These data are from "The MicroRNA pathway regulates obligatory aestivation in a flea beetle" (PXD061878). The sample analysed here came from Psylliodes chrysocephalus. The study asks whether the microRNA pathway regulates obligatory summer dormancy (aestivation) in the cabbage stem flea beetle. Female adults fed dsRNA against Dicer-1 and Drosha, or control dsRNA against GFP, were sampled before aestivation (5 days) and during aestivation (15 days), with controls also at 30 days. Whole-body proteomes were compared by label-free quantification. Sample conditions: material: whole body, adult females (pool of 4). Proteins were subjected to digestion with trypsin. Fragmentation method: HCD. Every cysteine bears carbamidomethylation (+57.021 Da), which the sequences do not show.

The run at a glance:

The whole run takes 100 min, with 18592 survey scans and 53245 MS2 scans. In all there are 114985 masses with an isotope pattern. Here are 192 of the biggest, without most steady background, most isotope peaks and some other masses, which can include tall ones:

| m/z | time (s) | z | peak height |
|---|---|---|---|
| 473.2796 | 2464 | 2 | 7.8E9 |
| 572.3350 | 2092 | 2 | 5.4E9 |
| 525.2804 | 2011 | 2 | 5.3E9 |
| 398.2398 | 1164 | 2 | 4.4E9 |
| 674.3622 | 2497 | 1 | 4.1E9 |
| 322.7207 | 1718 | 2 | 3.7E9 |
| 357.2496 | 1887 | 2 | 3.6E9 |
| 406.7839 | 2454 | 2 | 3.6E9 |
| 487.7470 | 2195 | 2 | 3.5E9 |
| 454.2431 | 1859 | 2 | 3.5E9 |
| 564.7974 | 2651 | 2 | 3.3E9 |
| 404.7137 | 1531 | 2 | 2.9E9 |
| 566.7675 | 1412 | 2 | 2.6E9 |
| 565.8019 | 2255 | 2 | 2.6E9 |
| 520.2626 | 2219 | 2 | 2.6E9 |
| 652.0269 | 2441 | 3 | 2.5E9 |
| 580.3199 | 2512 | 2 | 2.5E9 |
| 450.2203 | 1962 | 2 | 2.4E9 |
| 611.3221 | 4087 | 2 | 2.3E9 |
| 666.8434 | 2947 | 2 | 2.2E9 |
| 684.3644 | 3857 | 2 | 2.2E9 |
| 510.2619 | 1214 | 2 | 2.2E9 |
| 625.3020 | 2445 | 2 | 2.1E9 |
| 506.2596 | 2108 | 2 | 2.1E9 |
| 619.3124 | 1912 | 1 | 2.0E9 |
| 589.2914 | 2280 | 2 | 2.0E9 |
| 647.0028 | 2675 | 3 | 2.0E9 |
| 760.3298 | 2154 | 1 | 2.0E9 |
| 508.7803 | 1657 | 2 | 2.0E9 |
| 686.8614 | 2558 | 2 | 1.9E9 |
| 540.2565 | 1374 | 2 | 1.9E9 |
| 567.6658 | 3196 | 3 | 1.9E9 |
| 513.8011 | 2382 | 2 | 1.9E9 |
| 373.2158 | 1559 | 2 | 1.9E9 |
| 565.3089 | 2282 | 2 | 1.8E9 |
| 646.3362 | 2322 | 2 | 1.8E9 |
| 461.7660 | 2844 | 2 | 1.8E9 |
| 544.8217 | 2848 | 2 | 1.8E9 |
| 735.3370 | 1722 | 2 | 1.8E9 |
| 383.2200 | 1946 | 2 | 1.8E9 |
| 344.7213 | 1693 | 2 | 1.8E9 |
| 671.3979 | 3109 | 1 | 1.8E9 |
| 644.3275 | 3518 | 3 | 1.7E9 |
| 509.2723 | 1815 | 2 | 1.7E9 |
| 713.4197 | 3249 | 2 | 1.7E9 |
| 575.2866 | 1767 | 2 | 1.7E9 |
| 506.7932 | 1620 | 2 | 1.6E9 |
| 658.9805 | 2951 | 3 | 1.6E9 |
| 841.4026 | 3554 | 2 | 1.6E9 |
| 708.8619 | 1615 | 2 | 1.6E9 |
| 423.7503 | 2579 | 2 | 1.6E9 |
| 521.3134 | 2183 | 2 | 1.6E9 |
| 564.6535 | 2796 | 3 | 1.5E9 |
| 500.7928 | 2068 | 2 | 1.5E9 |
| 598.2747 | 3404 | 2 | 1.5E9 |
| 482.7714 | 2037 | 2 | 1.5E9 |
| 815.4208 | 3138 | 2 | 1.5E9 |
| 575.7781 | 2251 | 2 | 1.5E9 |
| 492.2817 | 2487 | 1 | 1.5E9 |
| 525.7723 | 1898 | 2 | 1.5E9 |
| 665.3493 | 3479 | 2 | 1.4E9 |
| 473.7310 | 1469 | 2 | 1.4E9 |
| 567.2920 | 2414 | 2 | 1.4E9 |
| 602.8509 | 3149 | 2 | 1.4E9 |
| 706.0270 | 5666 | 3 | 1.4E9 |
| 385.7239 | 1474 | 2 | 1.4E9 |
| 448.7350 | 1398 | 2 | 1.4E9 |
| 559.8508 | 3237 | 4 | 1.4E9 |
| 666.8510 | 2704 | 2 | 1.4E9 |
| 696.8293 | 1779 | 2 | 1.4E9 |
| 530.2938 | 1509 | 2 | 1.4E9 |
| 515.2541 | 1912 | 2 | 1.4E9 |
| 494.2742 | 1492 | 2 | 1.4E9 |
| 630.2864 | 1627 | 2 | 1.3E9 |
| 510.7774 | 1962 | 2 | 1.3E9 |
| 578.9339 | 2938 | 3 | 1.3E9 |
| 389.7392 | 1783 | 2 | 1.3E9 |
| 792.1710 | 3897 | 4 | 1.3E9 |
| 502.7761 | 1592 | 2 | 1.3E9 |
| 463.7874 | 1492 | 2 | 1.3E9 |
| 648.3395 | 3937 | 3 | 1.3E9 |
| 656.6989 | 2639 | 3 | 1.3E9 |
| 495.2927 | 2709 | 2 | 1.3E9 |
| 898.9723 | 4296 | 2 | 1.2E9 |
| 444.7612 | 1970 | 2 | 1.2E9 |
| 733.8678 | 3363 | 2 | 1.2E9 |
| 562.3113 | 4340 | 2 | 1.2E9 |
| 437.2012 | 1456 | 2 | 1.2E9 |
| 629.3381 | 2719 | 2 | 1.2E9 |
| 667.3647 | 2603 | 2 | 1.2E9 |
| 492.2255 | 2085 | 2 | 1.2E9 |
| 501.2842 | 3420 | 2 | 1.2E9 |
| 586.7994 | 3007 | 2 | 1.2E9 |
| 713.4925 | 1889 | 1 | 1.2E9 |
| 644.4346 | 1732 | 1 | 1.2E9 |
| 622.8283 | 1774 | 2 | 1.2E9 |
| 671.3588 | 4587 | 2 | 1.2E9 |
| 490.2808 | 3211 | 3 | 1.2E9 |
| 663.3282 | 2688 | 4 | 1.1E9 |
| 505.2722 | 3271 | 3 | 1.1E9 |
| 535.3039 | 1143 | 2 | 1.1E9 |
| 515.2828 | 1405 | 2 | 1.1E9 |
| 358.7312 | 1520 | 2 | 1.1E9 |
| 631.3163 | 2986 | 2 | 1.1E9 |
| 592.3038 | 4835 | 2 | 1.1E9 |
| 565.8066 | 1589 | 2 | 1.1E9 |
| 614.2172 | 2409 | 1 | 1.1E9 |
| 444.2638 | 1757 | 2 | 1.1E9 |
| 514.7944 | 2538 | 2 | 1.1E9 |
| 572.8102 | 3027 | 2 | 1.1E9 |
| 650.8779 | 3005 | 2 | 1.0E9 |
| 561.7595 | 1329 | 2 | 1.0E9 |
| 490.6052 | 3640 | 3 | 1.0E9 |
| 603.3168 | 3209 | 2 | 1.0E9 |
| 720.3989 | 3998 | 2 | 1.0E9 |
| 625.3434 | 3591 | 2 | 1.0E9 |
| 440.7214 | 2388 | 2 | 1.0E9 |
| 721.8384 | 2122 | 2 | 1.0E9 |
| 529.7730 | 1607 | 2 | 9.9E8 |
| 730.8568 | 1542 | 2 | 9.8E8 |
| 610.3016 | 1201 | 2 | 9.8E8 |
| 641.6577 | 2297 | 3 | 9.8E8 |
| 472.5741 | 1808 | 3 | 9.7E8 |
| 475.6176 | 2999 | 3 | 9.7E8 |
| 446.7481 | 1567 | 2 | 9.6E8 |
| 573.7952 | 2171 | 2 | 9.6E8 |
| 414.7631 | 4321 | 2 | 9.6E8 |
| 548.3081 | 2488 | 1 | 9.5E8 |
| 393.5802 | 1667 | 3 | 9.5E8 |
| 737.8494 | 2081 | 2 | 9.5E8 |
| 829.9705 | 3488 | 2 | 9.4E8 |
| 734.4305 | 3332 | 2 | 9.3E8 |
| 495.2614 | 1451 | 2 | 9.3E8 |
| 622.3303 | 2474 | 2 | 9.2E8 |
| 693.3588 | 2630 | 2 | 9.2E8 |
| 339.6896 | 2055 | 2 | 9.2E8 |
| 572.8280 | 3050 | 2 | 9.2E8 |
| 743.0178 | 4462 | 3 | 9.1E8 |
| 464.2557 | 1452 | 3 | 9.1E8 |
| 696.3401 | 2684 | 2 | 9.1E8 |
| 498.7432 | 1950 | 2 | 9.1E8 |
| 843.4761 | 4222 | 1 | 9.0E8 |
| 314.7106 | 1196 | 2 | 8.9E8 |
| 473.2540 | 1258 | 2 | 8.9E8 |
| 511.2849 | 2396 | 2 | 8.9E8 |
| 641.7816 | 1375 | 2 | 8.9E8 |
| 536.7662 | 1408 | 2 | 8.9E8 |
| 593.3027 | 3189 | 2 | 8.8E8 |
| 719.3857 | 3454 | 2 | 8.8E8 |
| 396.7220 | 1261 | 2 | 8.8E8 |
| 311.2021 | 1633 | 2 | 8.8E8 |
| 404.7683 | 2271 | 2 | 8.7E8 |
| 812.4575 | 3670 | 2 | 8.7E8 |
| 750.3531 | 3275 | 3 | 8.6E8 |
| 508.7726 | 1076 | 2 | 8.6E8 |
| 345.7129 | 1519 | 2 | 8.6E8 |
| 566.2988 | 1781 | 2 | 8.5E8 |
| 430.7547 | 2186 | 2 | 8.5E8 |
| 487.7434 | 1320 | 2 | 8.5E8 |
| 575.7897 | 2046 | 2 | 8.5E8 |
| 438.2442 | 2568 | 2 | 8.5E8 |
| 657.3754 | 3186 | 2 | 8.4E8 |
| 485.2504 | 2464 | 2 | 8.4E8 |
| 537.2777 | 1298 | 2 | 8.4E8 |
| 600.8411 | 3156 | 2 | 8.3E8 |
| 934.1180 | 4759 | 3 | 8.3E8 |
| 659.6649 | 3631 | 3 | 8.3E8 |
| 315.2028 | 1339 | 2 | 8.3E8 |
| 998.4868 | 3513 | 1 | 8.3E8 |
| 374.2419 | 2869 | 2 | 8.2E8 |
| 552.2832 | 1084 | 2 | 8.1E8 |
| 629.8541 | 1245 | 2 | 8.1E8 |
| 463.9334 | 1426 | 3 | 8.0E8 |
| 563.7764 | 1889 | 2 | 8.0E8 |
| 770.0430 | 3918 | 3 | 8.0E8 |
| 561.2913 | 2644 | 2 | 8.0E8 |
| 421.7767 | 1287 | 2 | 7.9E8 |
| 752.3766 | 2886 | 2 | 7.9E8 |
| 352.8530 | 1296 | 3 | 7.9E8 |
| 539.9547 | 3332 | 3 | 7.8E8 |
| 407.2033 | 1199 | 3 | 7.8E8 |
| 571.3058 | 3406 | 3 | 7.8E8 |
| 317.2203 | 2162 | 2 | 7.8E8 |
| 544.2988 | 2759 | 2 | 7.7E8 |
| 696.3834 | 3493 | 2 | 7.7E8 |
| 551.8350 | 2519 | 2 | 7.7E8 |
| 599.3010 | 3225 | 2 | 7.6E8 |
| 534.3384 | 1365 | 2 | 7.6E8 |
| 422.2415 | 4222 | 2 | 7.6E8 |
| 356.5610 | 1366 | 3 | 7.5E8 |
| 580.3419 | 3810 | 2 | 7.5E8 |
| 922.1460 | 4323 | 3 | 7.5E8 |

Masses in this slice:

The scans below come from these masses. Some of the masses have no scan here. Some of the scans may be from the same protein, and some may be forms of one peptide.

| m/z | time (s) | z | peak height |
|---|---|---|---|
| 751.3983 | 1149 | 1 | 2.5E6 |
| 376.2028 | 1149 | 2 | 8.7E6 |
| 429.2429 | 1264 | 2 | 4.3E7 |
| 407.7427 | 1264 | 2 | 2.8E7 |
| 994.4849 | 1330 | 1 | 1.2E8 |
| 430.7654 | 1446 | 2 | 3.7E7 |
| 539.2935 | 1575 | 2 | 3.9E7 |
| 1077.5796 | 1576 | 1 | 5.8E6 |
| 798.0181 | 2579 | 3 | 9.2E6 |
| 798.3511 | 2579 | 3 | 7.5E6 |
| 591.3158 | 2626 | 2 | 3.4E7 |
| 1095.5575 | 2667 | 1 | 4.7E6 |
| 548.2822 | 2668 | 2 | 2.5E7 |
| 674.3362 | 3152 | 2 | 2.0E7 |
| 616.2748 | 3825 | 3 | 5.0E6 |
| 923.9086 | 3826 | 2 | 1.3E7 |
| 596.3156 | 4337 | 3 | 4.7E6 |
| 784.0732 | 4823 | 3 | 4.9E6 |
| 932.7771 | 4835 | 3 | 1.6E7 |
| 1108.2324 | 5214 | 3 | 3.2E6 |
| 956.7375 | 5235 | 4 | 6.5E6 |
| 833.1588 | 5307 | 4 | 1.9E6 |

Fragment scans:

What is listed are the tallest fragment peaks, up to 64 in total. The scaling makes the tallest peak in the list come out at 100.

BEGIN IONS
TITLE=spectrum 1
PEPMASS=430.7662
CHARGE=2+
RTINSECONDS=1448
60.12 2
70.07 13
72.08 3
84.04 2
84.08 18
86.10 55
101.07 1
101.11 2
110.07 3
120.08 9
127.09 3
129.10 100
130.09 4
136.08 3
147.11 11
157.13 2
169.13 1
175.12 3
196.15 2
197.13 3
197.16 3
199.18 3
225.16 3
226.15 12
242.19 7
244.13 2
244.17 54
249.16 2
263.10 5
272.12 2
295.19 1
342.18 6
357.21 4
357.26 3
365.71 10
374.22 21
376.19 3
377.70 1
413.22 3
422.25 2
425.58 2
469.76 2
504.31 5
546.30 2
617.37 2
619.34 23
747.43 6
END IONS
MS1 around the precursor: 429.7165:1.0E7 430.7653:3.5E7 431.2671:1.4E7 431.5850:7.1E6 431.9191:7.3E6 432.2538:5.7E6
Interpretation: LKDFLPK
Confidence in the match: 90%
Could also be: LKDFIPK (confidence 5%)
What each peak is under the best match: 129.10: y1-H2O, 86.10: Imm-L/I, 244.17: y2, 619.34: y5, 374.22: y6++, 84.08: Imm-K-NH3, 70.07: Imm-P, 226.15: y2-H2O, 147.11: y1, 365.71: y6-NH3++, 120.08: Imm-F, 242.19: b2, 747.43: y6, 263.10: int. DF, 130.09: y1-NH3, 357.21: b3, 225.16: b2-NH3, 376.19: int. DFL, 101.11: Imm-K, 617.37: b5, 422.25: parent-NH3++, 244.13: b4-NH3++

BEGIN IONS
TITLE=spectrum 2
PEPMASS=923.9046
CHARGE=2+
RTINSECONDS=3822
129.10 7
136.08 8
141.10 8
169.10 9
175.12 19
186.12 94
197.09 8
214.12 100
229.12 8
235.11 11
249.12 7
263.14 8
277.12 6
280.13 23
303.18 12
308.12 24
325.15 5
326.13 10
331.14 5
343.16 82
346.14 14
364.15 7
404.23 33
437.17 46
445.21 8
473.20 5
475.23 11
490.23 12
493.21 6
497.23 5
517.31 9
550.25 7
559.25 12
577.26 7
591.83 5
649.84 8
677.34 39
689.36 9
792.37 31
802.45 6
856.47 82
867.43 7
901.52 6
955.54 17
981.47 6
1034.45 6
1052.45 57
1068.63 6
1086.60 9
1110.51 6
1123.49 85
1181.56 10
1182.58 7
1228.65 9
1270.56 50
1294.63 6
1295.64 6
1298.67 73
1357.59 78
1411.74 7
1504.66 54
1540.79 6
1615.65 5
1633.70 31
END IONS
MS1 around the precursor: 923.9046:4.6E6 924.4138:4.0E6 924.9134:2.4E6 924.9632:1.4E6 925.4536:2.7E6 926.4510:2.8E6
Interpretation: NVEFSFAEMDCITQR
Confidence in the match: 99%
What each peak is: 214.12: b2, 186.12: a2, 1123.49: y9, 343.16: b3, 1357.59: y11, 1052.45: y8, 1504.66: y12, 1270.56: y10, 677.34: y5, 404.23: y3, 792.37: y6, 1633.70: y13, 175.12: y1, 346.14: int. EFS-H2O, 303.18: y2, 490.23: b4, 559.25: b5-H2O, 235.11: int. FS, 326.13: b3-NH3, 517.31: y4, 229.12: int. VE, 197.09: b2-NH3, 364.15: int. EFS, 249.12: int. EF-CO, 577.26: b5, 277.12: int. EF, 1034.45: y8-H2O, 473.20: b4-NH3, 325.15: b3-H2O

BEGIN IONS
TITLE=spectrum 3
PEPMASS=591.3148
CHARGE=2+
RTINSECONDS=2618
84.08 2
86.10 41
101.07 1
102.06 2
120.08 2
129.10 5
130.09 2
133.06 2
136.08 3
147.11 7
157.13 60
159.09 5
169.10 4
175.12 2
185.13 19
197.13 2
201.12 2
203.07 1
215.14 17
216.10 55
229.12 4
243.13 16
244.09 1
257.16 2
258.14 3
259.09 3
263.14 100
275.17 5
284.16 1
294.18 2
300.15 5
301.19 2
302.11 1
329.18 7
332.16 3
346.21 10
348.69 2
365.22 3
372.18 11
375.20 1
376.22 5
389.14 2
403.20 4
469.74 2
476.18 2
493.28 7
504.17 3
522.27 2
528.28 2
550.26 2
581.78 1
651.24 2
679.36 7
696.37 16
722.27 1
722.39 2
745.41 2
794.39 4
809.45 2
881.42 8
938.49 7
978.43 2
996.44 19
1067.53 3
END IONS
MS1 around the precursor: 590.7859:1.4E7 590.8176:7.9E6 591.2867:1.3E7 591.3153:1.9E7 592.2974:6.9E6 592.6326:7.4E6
Interpretation: IEEIPAYAFK isolated at M+1
Confidence in the match: 99%
What each peak is: 86.10: Imm-L/I, 215.14: a2, 696.37: y6, 243.13: b2, 372.18: b3, 938.49: y8, 147.11: y1, 129.10: y1-H2O, 403.20: int. PAYA, 332.16: int. PAY, 136.08: Imm-Y, 365.22: y3, 120.08: Imm-F, 294.18: y2, 130.09: y1-NH3, 528.28: y4, 809.45: y7, 348.69: y6++, 84.08: Imm-K-NH3, 550.26: int. PAYAF, 102.06: Imm-E

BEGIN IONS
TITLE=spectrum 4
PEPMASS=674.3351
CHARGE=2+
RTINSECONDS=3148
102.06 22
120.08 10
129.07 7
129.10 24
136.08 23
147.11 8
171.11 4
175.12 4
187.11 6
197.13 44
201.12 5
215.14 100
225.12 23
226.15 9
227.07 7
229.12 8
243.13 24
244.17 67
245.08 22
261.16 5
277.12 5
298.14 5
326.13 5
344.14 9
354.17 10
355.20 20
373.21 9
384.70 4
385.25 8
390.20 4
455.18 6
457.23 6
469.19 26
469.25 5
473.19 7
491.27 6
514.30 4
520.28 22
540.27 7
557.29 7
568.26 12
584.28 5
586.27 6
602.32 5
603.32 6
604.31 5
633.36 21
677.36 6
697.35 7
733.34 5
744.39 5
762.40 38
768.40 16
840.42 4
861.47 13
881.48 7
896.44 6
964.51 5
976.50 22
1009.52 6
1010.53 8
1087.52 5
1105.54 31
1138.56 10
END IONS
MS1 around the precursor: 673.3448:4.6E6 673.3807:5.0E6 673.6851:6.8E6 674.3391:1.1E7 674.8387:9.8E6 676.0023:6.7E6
Interpretation: EIEDVEIFEPK
Confidence in the match: 99%
What each peak is: 215.14: a2, 244.17: y2, 762.40: y6, 1105.54: y9, 469.19: b4-H2O, 129.10: y1-H2O, 243.13: b2, 225.12: b2-H2O, 245.08: int. ED, 976.50: y8, 520.28: y4, 102.06: a1, 633.36: y5, 355.20: y3-H2O, 861.47: y7, 568.26: b5-H2O, 354.17: b3-H2O, 120.08: Imm-F, 344.14: int. EDV, 373.21: y3, 226.15: y2-H2O, 147.11: y1, 229.12: int. VE, 473.19: int. EDVE, 227.07: int. ED-H2O, 586.27: b5, 457.23: int. IEDV, 277.12: int. FE, 201.12: int. VE-CO, 326.13: int. EDV-H2O, 1087.52: y9-H2O, 744.39: y6-H2O, 390.20: int. EIF

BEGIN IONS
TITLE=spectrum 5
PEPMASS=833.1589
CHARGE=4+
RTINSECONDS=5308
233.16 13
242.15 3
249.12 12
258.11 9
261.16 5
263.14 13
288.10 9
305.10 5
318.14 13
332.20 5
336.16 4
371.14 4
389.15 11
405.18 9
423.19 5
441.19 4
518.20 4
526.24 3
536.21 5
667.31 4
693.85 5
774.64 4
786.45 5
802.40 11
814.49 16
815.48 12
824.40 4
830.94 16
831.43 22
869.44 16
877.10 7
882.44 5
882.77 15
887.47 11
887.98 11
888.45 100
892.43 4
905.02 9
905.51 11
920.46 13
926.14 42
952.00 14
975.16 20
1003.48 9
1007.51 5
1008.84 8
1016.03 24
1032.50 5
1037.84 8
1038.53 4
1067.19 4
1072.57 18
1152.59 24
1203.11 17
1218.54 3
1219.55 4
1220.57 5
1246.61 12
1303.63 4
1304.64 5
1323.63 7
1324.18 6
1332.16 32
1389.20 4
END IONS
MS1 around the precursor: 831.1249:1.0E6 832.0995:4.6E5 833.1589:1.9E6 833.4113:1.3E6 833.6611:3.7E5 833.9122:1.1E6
Interpretation: MSSTFIGNSTCIQELFKRISEQFTAMFR
Confidence in the match: 99%
What each peak is: 888.45: y22+++, 926.14: y23+++, 1332.16: y22++, 1016.03: y16++, 1152.59: y18++, 831.43: y20+++, 975.16: y24+++, 1072.57: y17++, 1203.11: y19++, 830.94: y13++, 869.44: y21+++, 952.00: y15++, 318.14: int. STF-H2O, 233.16: int. FI-CO, 1246.61: y20++, 249.12: int. TF, 887.47: y14++, 389.15: b4-H2O, 802.40: y19+++, 258.11: int. QE, 405.18: int. EQF, 1003.48: b26+++, 288.10: b3-H2O, 1008.84: y25+++, 1037.84: y26+++, 1323.63: y22-NH3++, 536.21: b5-H2O, 423.19: int. SSTF, 261.16: int. FI, 882.44: y7-H2O, 1007.51: y16-NH3++, 1303.63: y21++, 336.16: int. STF, 667.31: b6, 242.15: int. IQ

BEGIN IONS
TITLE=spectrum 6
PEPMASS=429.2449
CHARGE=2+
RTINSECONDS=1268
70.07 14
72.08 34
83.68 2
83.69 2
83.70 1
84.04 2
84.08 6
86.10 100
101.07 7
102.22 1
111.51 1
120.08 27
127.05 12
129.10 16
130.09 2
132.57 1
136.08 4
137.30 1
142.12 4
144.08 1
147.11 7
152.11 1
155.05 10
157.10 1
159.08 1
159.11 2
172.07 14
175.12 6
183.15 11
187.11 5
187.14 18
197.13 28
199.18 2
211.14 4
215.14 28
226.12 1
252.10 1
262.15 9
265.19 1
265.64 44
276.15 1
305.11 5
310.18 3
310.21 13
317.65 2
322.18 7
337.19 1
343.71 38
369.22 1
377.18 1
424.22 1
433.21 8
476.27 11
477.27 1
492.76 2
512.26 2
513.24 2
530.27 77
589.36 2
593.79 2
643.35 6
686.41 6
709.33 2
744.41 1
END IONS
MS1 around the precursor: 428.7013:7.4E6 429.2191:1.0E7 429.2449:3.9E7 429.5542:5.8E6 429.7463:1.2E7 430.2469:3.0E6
Interpretation: LTIPSGNR
Confidence in the match: 85%
What each peak is: 86.10: Imm-L/I, 530.27: y5, 265.64: y5++, 215.14: b2, 197.13: b2-H2O, 187.14: a2, 172.07: int. GN, 70.07: Imm-P, 310.21: b3-H2O, 183.15: int. IP-CO, 433.21: y4, 322.18: y6++, 643.35: y6, 175.12: y1, 211.14: int. IP, 512.26: y5-H2O, 513.24: y5-NH3, 144.08: int. GN-CO, 744.41: y7

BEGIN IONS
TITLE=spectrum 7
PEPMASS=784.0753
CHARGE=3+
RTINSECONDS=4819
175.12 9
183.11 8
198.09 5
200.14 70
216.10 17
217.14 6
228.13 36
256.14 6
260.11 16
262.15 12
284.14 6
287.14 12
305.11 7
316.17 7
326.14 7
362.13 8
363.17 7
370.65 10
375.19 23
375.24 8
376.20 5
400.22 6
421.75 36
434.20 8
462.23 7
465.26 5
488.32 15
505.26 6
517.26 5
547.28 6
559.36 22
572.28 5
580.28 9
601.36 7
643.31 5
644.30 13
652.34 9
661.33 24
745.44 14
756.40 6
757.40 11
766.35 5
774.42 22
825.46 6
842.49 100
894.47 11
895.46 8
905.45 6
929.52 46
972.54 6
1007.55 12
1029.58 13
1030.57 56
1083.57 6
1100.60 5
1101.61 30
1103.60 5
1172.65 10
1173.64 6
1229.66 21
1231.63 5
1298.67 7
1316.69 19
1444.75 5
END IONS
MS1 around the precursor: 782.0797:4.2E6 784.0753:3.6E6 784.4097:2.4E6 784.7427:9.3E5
Interpretation: NLFSQAIMQSGAATSPWAIISR isolated at M+1
Confidence in the match: 99%
What each peak is: 842.49: y7, 200.14: a2, 1030.57: y9, 929.52: y8, 228.13: b2, 421.75: y7++, 1101.61: y10, 661.33: b6, 559.36: y5, 774.42: b7, 1229.66: y12, 1316.69: y13, 216.10: int. SQ, 260.11: int. MQ, 488.32: y4, 745.44: y6, 644.30: b6-NH3, 287.14: int. SQA, 262.15: y2, 757.40: b7-NH3, 1172.65: y11, 175.12: y1, 375.24: y3, 434.20: int. FSQA, 462.23: b4, 363.17: int. FSQ, 1298.67: y13-H2O, 400.22: int. SQAI, 284.14: int. PW, 905.45: b8, 256.14: int. PW-CO, 825.46: y7-NH3, 756.40: b7-H2O, 198.09: int. SQ-H2O, 465.26: y8++, 1444.75: y14, 572.28: b5-H2O

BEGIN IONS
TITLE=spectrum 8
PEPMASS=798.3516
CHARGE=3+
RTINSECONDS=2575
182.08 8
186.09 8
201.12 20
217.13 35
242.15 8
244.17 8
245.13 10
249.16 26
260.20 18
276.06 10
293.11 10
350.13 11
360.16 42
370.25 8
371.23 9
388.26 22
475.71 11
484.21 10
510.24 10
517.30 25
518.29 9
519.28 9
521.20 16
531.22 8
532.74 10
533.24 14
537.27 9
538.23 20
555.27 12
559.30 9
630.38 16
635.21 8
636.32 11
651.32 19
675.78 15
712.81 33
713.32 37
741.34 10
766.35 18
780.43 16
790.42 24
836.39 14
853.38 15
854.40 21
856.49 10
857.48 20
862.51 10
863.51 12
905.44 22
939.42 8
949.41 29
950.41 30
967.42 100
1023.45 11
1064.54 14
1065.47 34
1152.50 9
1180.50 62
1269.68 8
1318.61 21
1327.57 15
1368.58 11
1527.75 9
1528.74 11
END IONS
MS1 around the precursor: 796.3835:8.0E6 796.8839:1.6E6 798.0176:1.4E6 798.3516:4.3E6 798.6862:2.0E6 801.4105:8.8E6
Interpretation: ANTNHIDSNPFDCDCLEQIK isolated at M+2
Confidence in the match: 99%
What each peak is: 967.42: b9, 1180.50: y9, 360.16: int. PFD, 713.32: y11++ isotope, 217.13: int. PF-CO, 1065.47: y8, 712.81: y11++, 950.41: b9-NH3, 949.41: b9-H2O, 517.30: y4, 790.42: y6, 905.44: y7, 388.26: y3, 538.23: b5, 651.32: b6, 260.20: y2, 766.35: b7, 630.38: y5, 1327.57: y10, 853.38: b8, 533.24: y8++, 475.71: b9-NH3++, 532.74: b10++, 484.21: b9++, 245.13: int. PF, 276.06: int. DC, 510.24: a5, 371.23: y3-NH3, 242.15: int. QI, 531.22: int. CLEQ, 635.21: int. PFDCD, 370.25: y3-H2O, 939.42: a9, 186.09: b2

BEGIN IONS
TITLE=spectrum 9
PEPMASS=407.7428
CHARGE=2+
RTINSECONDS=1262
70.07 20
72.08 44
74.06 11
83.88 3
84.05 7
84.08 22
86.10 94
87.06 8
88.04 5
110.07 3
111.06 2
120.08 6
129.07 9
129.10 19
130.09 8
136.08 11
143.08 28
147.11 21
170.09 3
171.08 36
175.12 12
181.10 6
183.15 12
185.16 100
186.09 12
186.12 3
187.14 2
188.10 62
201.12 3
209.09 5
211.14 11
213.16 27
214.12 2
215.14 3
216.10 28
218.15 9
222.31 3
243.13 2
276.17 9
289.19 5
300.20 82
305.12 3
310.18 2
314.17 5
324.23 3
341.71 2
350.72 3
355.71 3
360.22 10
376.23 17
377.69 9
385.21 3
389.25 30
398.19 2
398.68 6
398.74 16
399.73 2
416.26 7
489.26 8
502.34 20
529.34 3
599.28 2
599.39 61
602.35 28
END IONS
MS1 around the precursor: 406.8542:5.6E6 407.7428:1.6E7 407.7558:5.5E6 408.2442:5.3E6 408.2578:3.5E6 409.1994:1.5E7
Interpretation: NTPLLTR
Confidence in the match: 90%
What each peak is: 86.10: Imm-L/I, 300.20: y5++, 188.10: a2, 599.39: y5, 389.25: y3, 216.10: b2, 70.07: Imm-P, 502.34: y4, 398.74: parent-H2O++, 183.15: int. PL-CO, 175.12: y1, 74.06: Imm-T, 211.14: int. PL, 276.17: y2, 87.06: a1, 215.14: int. LT, 324.23: int. PLL, 187.14: int. LT-CO, 341.71: y6-H2O++

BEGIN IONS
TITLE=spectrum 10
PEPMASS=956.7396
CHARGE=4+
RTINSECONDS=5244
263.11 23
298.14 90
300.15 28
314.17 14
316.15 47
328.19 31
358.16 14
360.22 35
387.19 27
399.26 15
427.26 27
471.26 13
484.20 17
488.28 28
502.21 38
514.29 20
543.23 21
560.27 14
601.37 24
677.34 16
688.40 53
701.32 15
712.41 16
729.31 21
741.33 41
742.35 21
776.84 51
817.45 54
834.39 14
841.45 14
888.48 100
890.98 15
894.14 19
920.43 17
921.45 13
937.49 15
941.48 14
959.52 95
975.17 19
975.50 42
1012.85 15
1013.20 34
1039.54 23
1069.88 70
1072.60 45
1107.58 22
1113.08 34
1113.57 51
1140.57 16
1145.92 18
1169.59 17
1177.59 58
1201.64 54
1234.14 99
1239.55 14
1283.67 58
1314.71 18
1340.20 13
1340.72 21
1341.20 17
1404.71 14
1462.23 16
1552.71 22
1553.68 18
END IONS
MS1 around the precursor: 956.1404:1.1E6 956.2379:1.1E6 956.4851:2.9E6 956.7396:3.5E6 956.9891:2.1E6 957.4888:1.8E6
Interpretation: DSLADLGNLDELVIEFCHVEEIRPGAISNVPMLR isolated at M+2
Confidence in the match: 95%
What each peak is: 1234.14: y21++, 959.52: y17++, 298.14: b3-H2O, 1069.88: b29+++, 1177.59: y20++, 1283.67: y22++, 316.15: b3, 975.50: y25+++ isotope, 502.21: b5, 1113.08: y19++, 300.15: int. LAD, 387.19: b4, 1039.54: y18++, 1107.58: y29+++, 975.17: y25+++, 1145.92: y30+++, 484.20: b5-H2O, 1169.59: y31+++, 712.41: y13++, 1462.23: y25++, 890.98: y16++, 1012.85: y26+++, 941.48: b25+++, 358.16: int. LDE, 1404.71: y24++, 841.45: y15++, 1340.20: y23++

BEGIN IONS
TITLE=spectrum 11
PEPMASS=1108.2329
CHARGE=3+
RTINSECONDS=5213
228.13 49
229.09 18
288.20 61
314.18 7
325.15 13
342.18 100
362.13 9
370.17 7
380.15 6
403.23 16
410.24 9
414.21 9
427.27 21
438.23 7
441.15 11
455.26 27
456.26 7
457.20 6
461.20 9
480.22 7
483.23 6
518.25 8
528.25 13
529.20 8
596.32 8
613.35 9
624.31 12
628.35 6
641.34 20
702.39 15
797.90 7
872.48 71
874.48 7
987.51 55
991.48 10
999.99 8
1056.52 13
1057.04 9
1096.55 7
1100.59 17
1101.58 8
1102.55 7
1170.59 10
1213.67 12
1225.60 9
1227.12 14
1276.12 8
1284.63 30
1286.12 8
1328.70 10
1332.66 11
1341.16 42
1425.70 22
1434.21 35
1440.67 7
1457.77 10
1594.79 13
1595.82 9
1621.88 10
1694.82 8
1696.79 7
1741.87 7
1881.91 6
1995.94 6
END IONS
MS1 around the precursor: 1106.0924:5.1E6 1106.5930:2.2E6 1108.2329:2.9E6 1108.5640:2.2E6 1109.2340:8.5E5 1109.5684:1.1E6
Interpretation: INNLWLDNNLLQEFHEDLLN(deam)GIAIDDLR isolated at M+1
Confidence in the match: 90%
What each peak is: 342.18: b3, 872.48: y8, 288.20: y2, 987.51: y9, 228.13: b2, 1341.16: y23++, 1434.21: y24++, 1284.63: y22++, 455.26: b4, 1425.70: y24-NH3++, 427.27: a4, 641.34: b5, 229.09: int. NN, 1100.59: y10, 403.23: y3, 702.39: y6, 1227.12: y21++, 1056.52: y18++, 325.15: b3-NH3, 1594.79: y14, 528.25: int. NNLW, 1213.67: y11, 624.31: b5-NH3, 1332.66: y23-NH3++, 1328.70: y12, 1457.77: y13, 991.48: y17-NH3++, 414.21: int. NLW, 613.35: a5, 1595.82: y27-H2O++, 1225.60: b20++, 518.25: y4, 529.20: int. FHED, 999.99: y17++, 1276.12: y22-NH3++, 1102.55: b18-H2O++, 797.90: y14++, 1741.87: y15, 314.18: a3, 438.23: b4-NH3, 457.20: int. LDNN

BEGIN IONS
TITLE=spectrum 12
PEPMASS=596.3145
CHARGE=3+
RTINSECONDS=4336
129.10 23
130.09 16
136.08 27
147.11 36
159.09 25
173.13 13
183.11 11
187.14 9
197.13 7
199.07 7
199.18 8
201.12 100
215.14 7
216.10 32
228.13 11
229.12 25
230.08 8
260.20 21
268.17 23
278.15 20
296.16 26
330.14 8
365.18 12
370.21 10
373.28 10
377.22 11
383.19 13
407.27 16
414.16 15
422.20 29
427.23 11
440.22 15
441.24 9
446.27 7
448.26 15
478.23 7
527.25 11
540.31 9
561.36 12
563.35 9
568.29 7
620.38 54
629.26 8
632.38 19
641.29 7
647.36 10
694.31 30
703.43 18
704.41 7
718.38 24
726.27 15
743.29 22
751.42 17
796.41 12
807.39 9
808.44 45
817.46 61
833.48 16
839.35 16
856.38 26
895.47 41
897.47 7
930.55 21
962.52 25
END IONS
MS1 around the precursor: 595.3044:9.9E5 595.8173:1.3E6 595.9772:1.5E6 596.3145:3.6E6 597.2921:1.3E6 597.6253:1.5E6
Interpretation: SQNPSDNIINAAIAVMK isolated at M+1
Confidence in the match: 99%
What each peak is: 817.46: y8, 147.11: y1, 216.10: b2, 856.38: b8, 129.10: y1-H2O, 743.29: b7, 930.55: y9, 278.15: y2, 632.38: y6, 703.43: y7, 130.09: y1-NH3, 839.35: b8-NH3, 726.27: b7-NH3, 448.26: y4, 414.16: int. NPSD, 377.22: y3, 370.21: int. INAA, 629.26: b6, 330.14: b3, 199.07: b2-NH3

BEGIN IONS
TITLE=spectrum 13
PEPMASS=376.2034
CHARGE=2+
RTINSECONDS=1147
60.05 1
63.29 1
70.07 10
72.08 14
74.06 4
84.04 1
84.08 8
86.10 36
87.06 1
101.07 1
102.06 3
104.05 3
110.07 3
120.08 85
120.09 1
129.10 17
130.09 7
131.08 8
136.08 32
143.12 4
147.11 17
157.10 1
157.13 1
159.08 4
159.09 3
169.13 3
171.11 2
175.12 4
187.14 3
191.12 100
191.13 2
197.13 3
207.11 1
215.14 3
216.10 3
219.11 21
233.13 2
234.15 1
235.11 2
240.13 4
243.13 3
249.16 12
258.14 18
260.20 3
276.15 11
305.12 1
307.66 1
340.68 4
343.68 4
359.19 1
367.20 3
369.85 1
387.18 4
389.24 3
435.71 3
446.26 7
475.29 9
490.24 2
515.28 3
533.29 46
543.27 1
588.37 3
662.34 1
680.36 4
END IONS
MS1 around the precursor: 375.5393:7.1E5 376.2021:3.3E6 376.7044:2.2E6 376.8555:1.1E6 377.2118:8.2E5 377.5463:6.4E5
Interpretation: AFSGLEK
Confidence in the match: 99%
What each peak is: 191.12: a2, 120.08: Imm-F, 533.29: y5, 86.10: Imm-L/I, 219.11: b2, 258.14: y2-H2O, 147.11: y1, 129.10: y1-H2O, 276.15: y2, 84.08: Imm-K-NH3, 446.26: y4, 130.09: y1-NH3, 340.68: y6++, 680.36: y6, 143.12: int. GL-CO, 387.18: int. SGLE, 367.20: parent-H2O++, 243.13: int. LE, 102.06: Imm-E, 215.14: int. LE-CO, 389.24: y3, 171.11: int. GL, 235.11: int. FS, 207.11: int. FS-CO, 84.04: Imm-E-H2O, 60.05: Imm-S, 662.34: y6-H2O

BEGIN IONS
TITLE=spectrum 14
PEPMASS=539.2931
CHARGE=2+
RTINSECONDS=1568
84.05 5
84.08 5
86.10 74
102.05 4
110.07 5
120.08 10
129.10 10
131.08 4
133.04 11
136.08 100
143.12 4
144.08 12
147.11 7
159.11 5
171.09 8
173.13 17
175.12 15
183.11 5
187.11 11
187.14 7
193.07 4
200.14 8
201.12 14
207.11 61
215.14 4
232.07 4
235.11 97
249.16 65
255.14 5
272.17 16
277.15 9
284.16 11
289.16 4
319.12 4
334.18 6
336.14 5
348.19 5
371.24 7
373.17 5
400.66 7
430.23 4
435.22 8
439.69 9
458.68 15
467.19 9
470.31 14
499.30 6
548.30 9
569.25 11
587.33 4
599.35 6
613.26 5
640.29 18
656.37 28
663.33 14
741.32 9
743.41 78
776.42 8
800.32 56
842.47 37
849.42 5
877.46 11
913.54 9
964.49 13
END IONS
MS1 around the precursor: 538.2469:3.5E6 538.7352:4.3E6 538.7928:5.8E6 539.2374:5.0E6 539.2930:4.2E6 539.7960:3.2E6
Interpretation: ISTLDLSSNK
Confidence in the match: 99%
What each peak is: 86.10: Imm-L/I, 173.13: a2, 201.12: b2, 663.33: y6, 964.49: y9, 877.46: y8, 284.16: b3-H2O, 129.10: y1-H2O, 548.30: y5, 435.22: y4, 776.42: y7, 147.11: y1, 348.19: y3, 84.08: Imm-K-NH3, 183.11: b2-H2O, 430.23: y8-H2O++
Apparently also in the isolation window: YAVSGEVVPR (2+), giving 175.12: y1, 235.11: b2, 272.17: y2, 334.18: b3, 371.24: y3, 470.31: y4, 599.35: y5, 656.37: y6, 743.41: y7, 842.47: y8

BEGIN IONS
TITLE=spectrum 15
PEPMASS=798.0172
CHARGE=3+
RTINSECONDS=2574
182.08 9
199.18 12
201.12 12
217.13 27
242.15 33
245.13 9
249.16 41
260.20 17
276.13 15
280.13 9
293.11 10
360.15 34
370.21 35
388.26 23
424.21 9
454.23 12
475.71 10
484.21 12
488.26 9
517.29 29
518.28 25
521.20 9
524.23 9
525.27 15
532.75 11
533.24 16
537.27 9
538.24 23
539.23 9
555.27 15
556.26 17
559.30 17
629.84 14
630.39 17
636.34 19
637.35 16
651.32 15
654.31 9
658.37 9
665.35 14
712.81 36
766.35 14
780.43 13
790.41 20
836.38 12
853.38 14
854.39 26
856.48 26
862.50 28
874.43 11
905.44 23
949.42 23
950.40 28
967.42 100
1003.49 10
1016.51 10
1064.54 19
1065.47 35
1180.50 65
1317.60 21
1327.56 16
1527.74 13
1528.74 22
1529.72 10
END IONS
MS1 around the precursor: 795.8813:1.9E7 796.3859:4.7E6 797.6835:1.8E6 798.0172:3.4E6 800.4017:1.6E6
Interpretation: ANTNHIDSNPFDCDCLEQIK isolated at M+1
Confidence in the match: 99%
What each peak is: 967.42: b9, 1180.50: y9, 712.81: y11++, 1065.47: y8, 360.15: int. PFD, 242.15: int. QI, 517.29: y4, 950.40: b9-NH3, 217.13: int. PF-CO, 854.39: b8 isotope, 388.26: y3, 538.24: b5, 949.42: b9-H2O, 905.44: y7, 790.41: y6, 260.20: y2, 630.39: y5, 533.24: y8++, 1327.56: y10, 651.32: b6, 766.35: b7, 853.38: b8, 484.21: b9++, 245.13: int. PF, 524.23: b10-NH3++

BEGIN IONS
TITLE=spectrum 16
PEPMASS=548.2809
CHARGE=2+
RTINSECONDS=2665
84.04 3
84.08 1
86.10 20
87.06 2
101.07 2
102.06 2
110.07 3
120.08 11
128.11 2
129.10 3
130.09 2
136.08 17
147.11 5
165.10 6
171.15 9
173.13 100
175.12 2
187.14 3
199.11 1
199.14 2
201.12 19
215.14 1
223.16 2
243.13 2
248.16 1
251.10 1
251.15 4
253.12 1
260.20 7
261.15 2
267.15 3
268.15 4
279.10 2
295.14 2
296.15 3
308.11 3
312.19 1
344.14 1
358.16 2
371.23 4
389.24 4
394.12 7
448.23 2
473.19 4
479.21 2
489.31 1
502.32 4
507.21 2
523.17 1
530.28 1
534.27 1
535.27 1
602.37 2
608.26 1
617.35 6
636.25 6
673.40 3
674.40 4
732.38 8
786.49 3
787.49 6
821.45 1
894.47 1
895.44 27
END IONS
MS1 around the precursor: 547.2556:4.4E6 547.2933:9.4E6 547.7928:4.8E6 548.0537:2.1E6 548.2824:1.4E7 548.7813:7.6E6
Interpretation: SIYDDIEIK
Confidence in the match: 99%
What each peak is: 173.13: a2, 895.44: y7, 86.10: Imm-L/I, 201.12: b2, 136.08: Imm-Y, 732.38: y6, 260.20: y2, 394.12: int. YDD, 617.35: y5, 147.11: y1, 473.19: int. DDIE, 502.32: y4, 389.24: y3, 371.23: y3-H2O, 84.04: Imm-E-H2O, 129.10: y1-H2O, 130.09: y1-NH3, 358.16: int. DIE, 102.06: Imm-E, 507.21: int. IYDD, 243.13: int. IE, 479.21: b4, 448.23: y7++, 279.10: int. YD, 344.14: int. DDI, 215.14: int. IE-CO, 84.08: Imm-K-NH3, 251.10: int. YD-CO

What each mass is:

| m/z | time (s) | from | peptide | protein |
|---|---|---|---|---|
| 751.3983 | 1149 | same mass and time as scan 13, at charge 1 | AFSGLEK | Uncharacterized protein (A0A9P0GH83) |
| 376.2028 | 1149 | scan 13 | AFSGLEK | Uncharacterized protein (A0A9P0GH83) |
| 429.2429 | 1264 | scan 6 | LTIPSGNR | Uncharacterized protein (A0A9P0GH83) |
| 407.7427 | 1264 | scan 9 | NTPLLTR | Uncharacterized protein (A0A9P0GH83) |
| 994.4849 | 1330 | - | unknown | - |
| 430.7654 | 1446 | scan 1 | LKDFLPK | Uncharacterized protein (A0A9P0GH83) |
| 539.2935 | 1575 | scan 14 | ISTLDLSSNK | Uncharacterized protein (A0A9P0GH83) |
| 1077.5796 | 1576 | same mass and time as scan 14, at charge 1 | ISTLDLSSNK | Uncharacterized protein (A0A9P0GH83) |
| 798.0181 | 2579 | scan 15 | ANTNHIDSNPFDCDCLEQIK isolated at M+1 | Uncharacterized protein (A0A9P0GH83) |
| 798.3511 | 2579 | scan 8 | ANTNHIDSNPFDCDCLEQIK isolated at M+2 | Uncharacterized protein (A0A9P0GH83) |
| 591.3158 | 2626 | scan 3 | IEEIPAYAFK isolated at M+1 | Uncharacterized protein (A0A9P0GH83) |
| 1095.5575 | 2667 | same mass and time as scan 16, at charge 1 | SIYDDIEIK | Uncharacterized protein (A0A9P0GH83) |
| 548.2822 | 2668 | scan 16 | SIYDDIEIK | Uncharacterized protein (A0A9P0GH83) |
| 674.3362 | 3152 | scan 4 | EIEDVEIFEPK | Uncharacterized protein (A0A9P0GH83) |
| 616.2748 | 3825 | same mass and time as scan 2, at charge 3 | NVEFSFAEMDCITQR | Uncharacterized protein (A0A9P0GH83) |
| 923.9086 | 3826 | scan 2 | NVEFSFAEMDCITQR | Uncharacterized protein (A0A9P0GH83) |
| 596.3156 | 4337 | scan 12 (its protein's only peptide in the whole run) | SQNPSDNIINAAIAVMK isolated at M+1 | Apolipoprotein D (A0A9P0CUD7) (rests on one peptide) |
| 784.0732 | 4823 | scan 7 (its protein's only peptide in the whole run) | NLFSQAIMQSGAATSPWAIISR isolated at M+1 | Acetylcholinesterase (A0A9P0CF69) (rests on one peptide) |
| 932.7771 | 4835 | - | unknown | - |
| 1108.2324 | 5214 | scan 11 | INNLWLDNNLLQEFHEDLLN(deam)GIAIDDLR isolated at M+1 | Uncharacterized protein (A0A9P0GH83) |
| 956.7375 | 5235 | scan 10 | DSLADLGNLDELVIEFCHVEEIRPGAISNVPMLR isolated at M+2 | Uncharacterized protein (A0A9P0GH83) |
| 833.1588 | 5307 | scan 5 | MSSTFIGNSTCIQELFKRISEQFTAMFR | a variant or close relative of Tubulin beta chain (A0A9P0G355) |

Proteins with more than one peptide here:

- Scans 1, 2, 3, 4, 6, 8, 9, 10, 11, 13, 14, 15 and 16: 12 peptides of Uncharacterized protein (PSYICH_LOCUS15751, A0A9P0GH83). These scans cover residues 55-78, 88-121, 143-152, 187-193, 201-210, 241-275, 294-313, 321-335 and 363-373 of its 378 residues.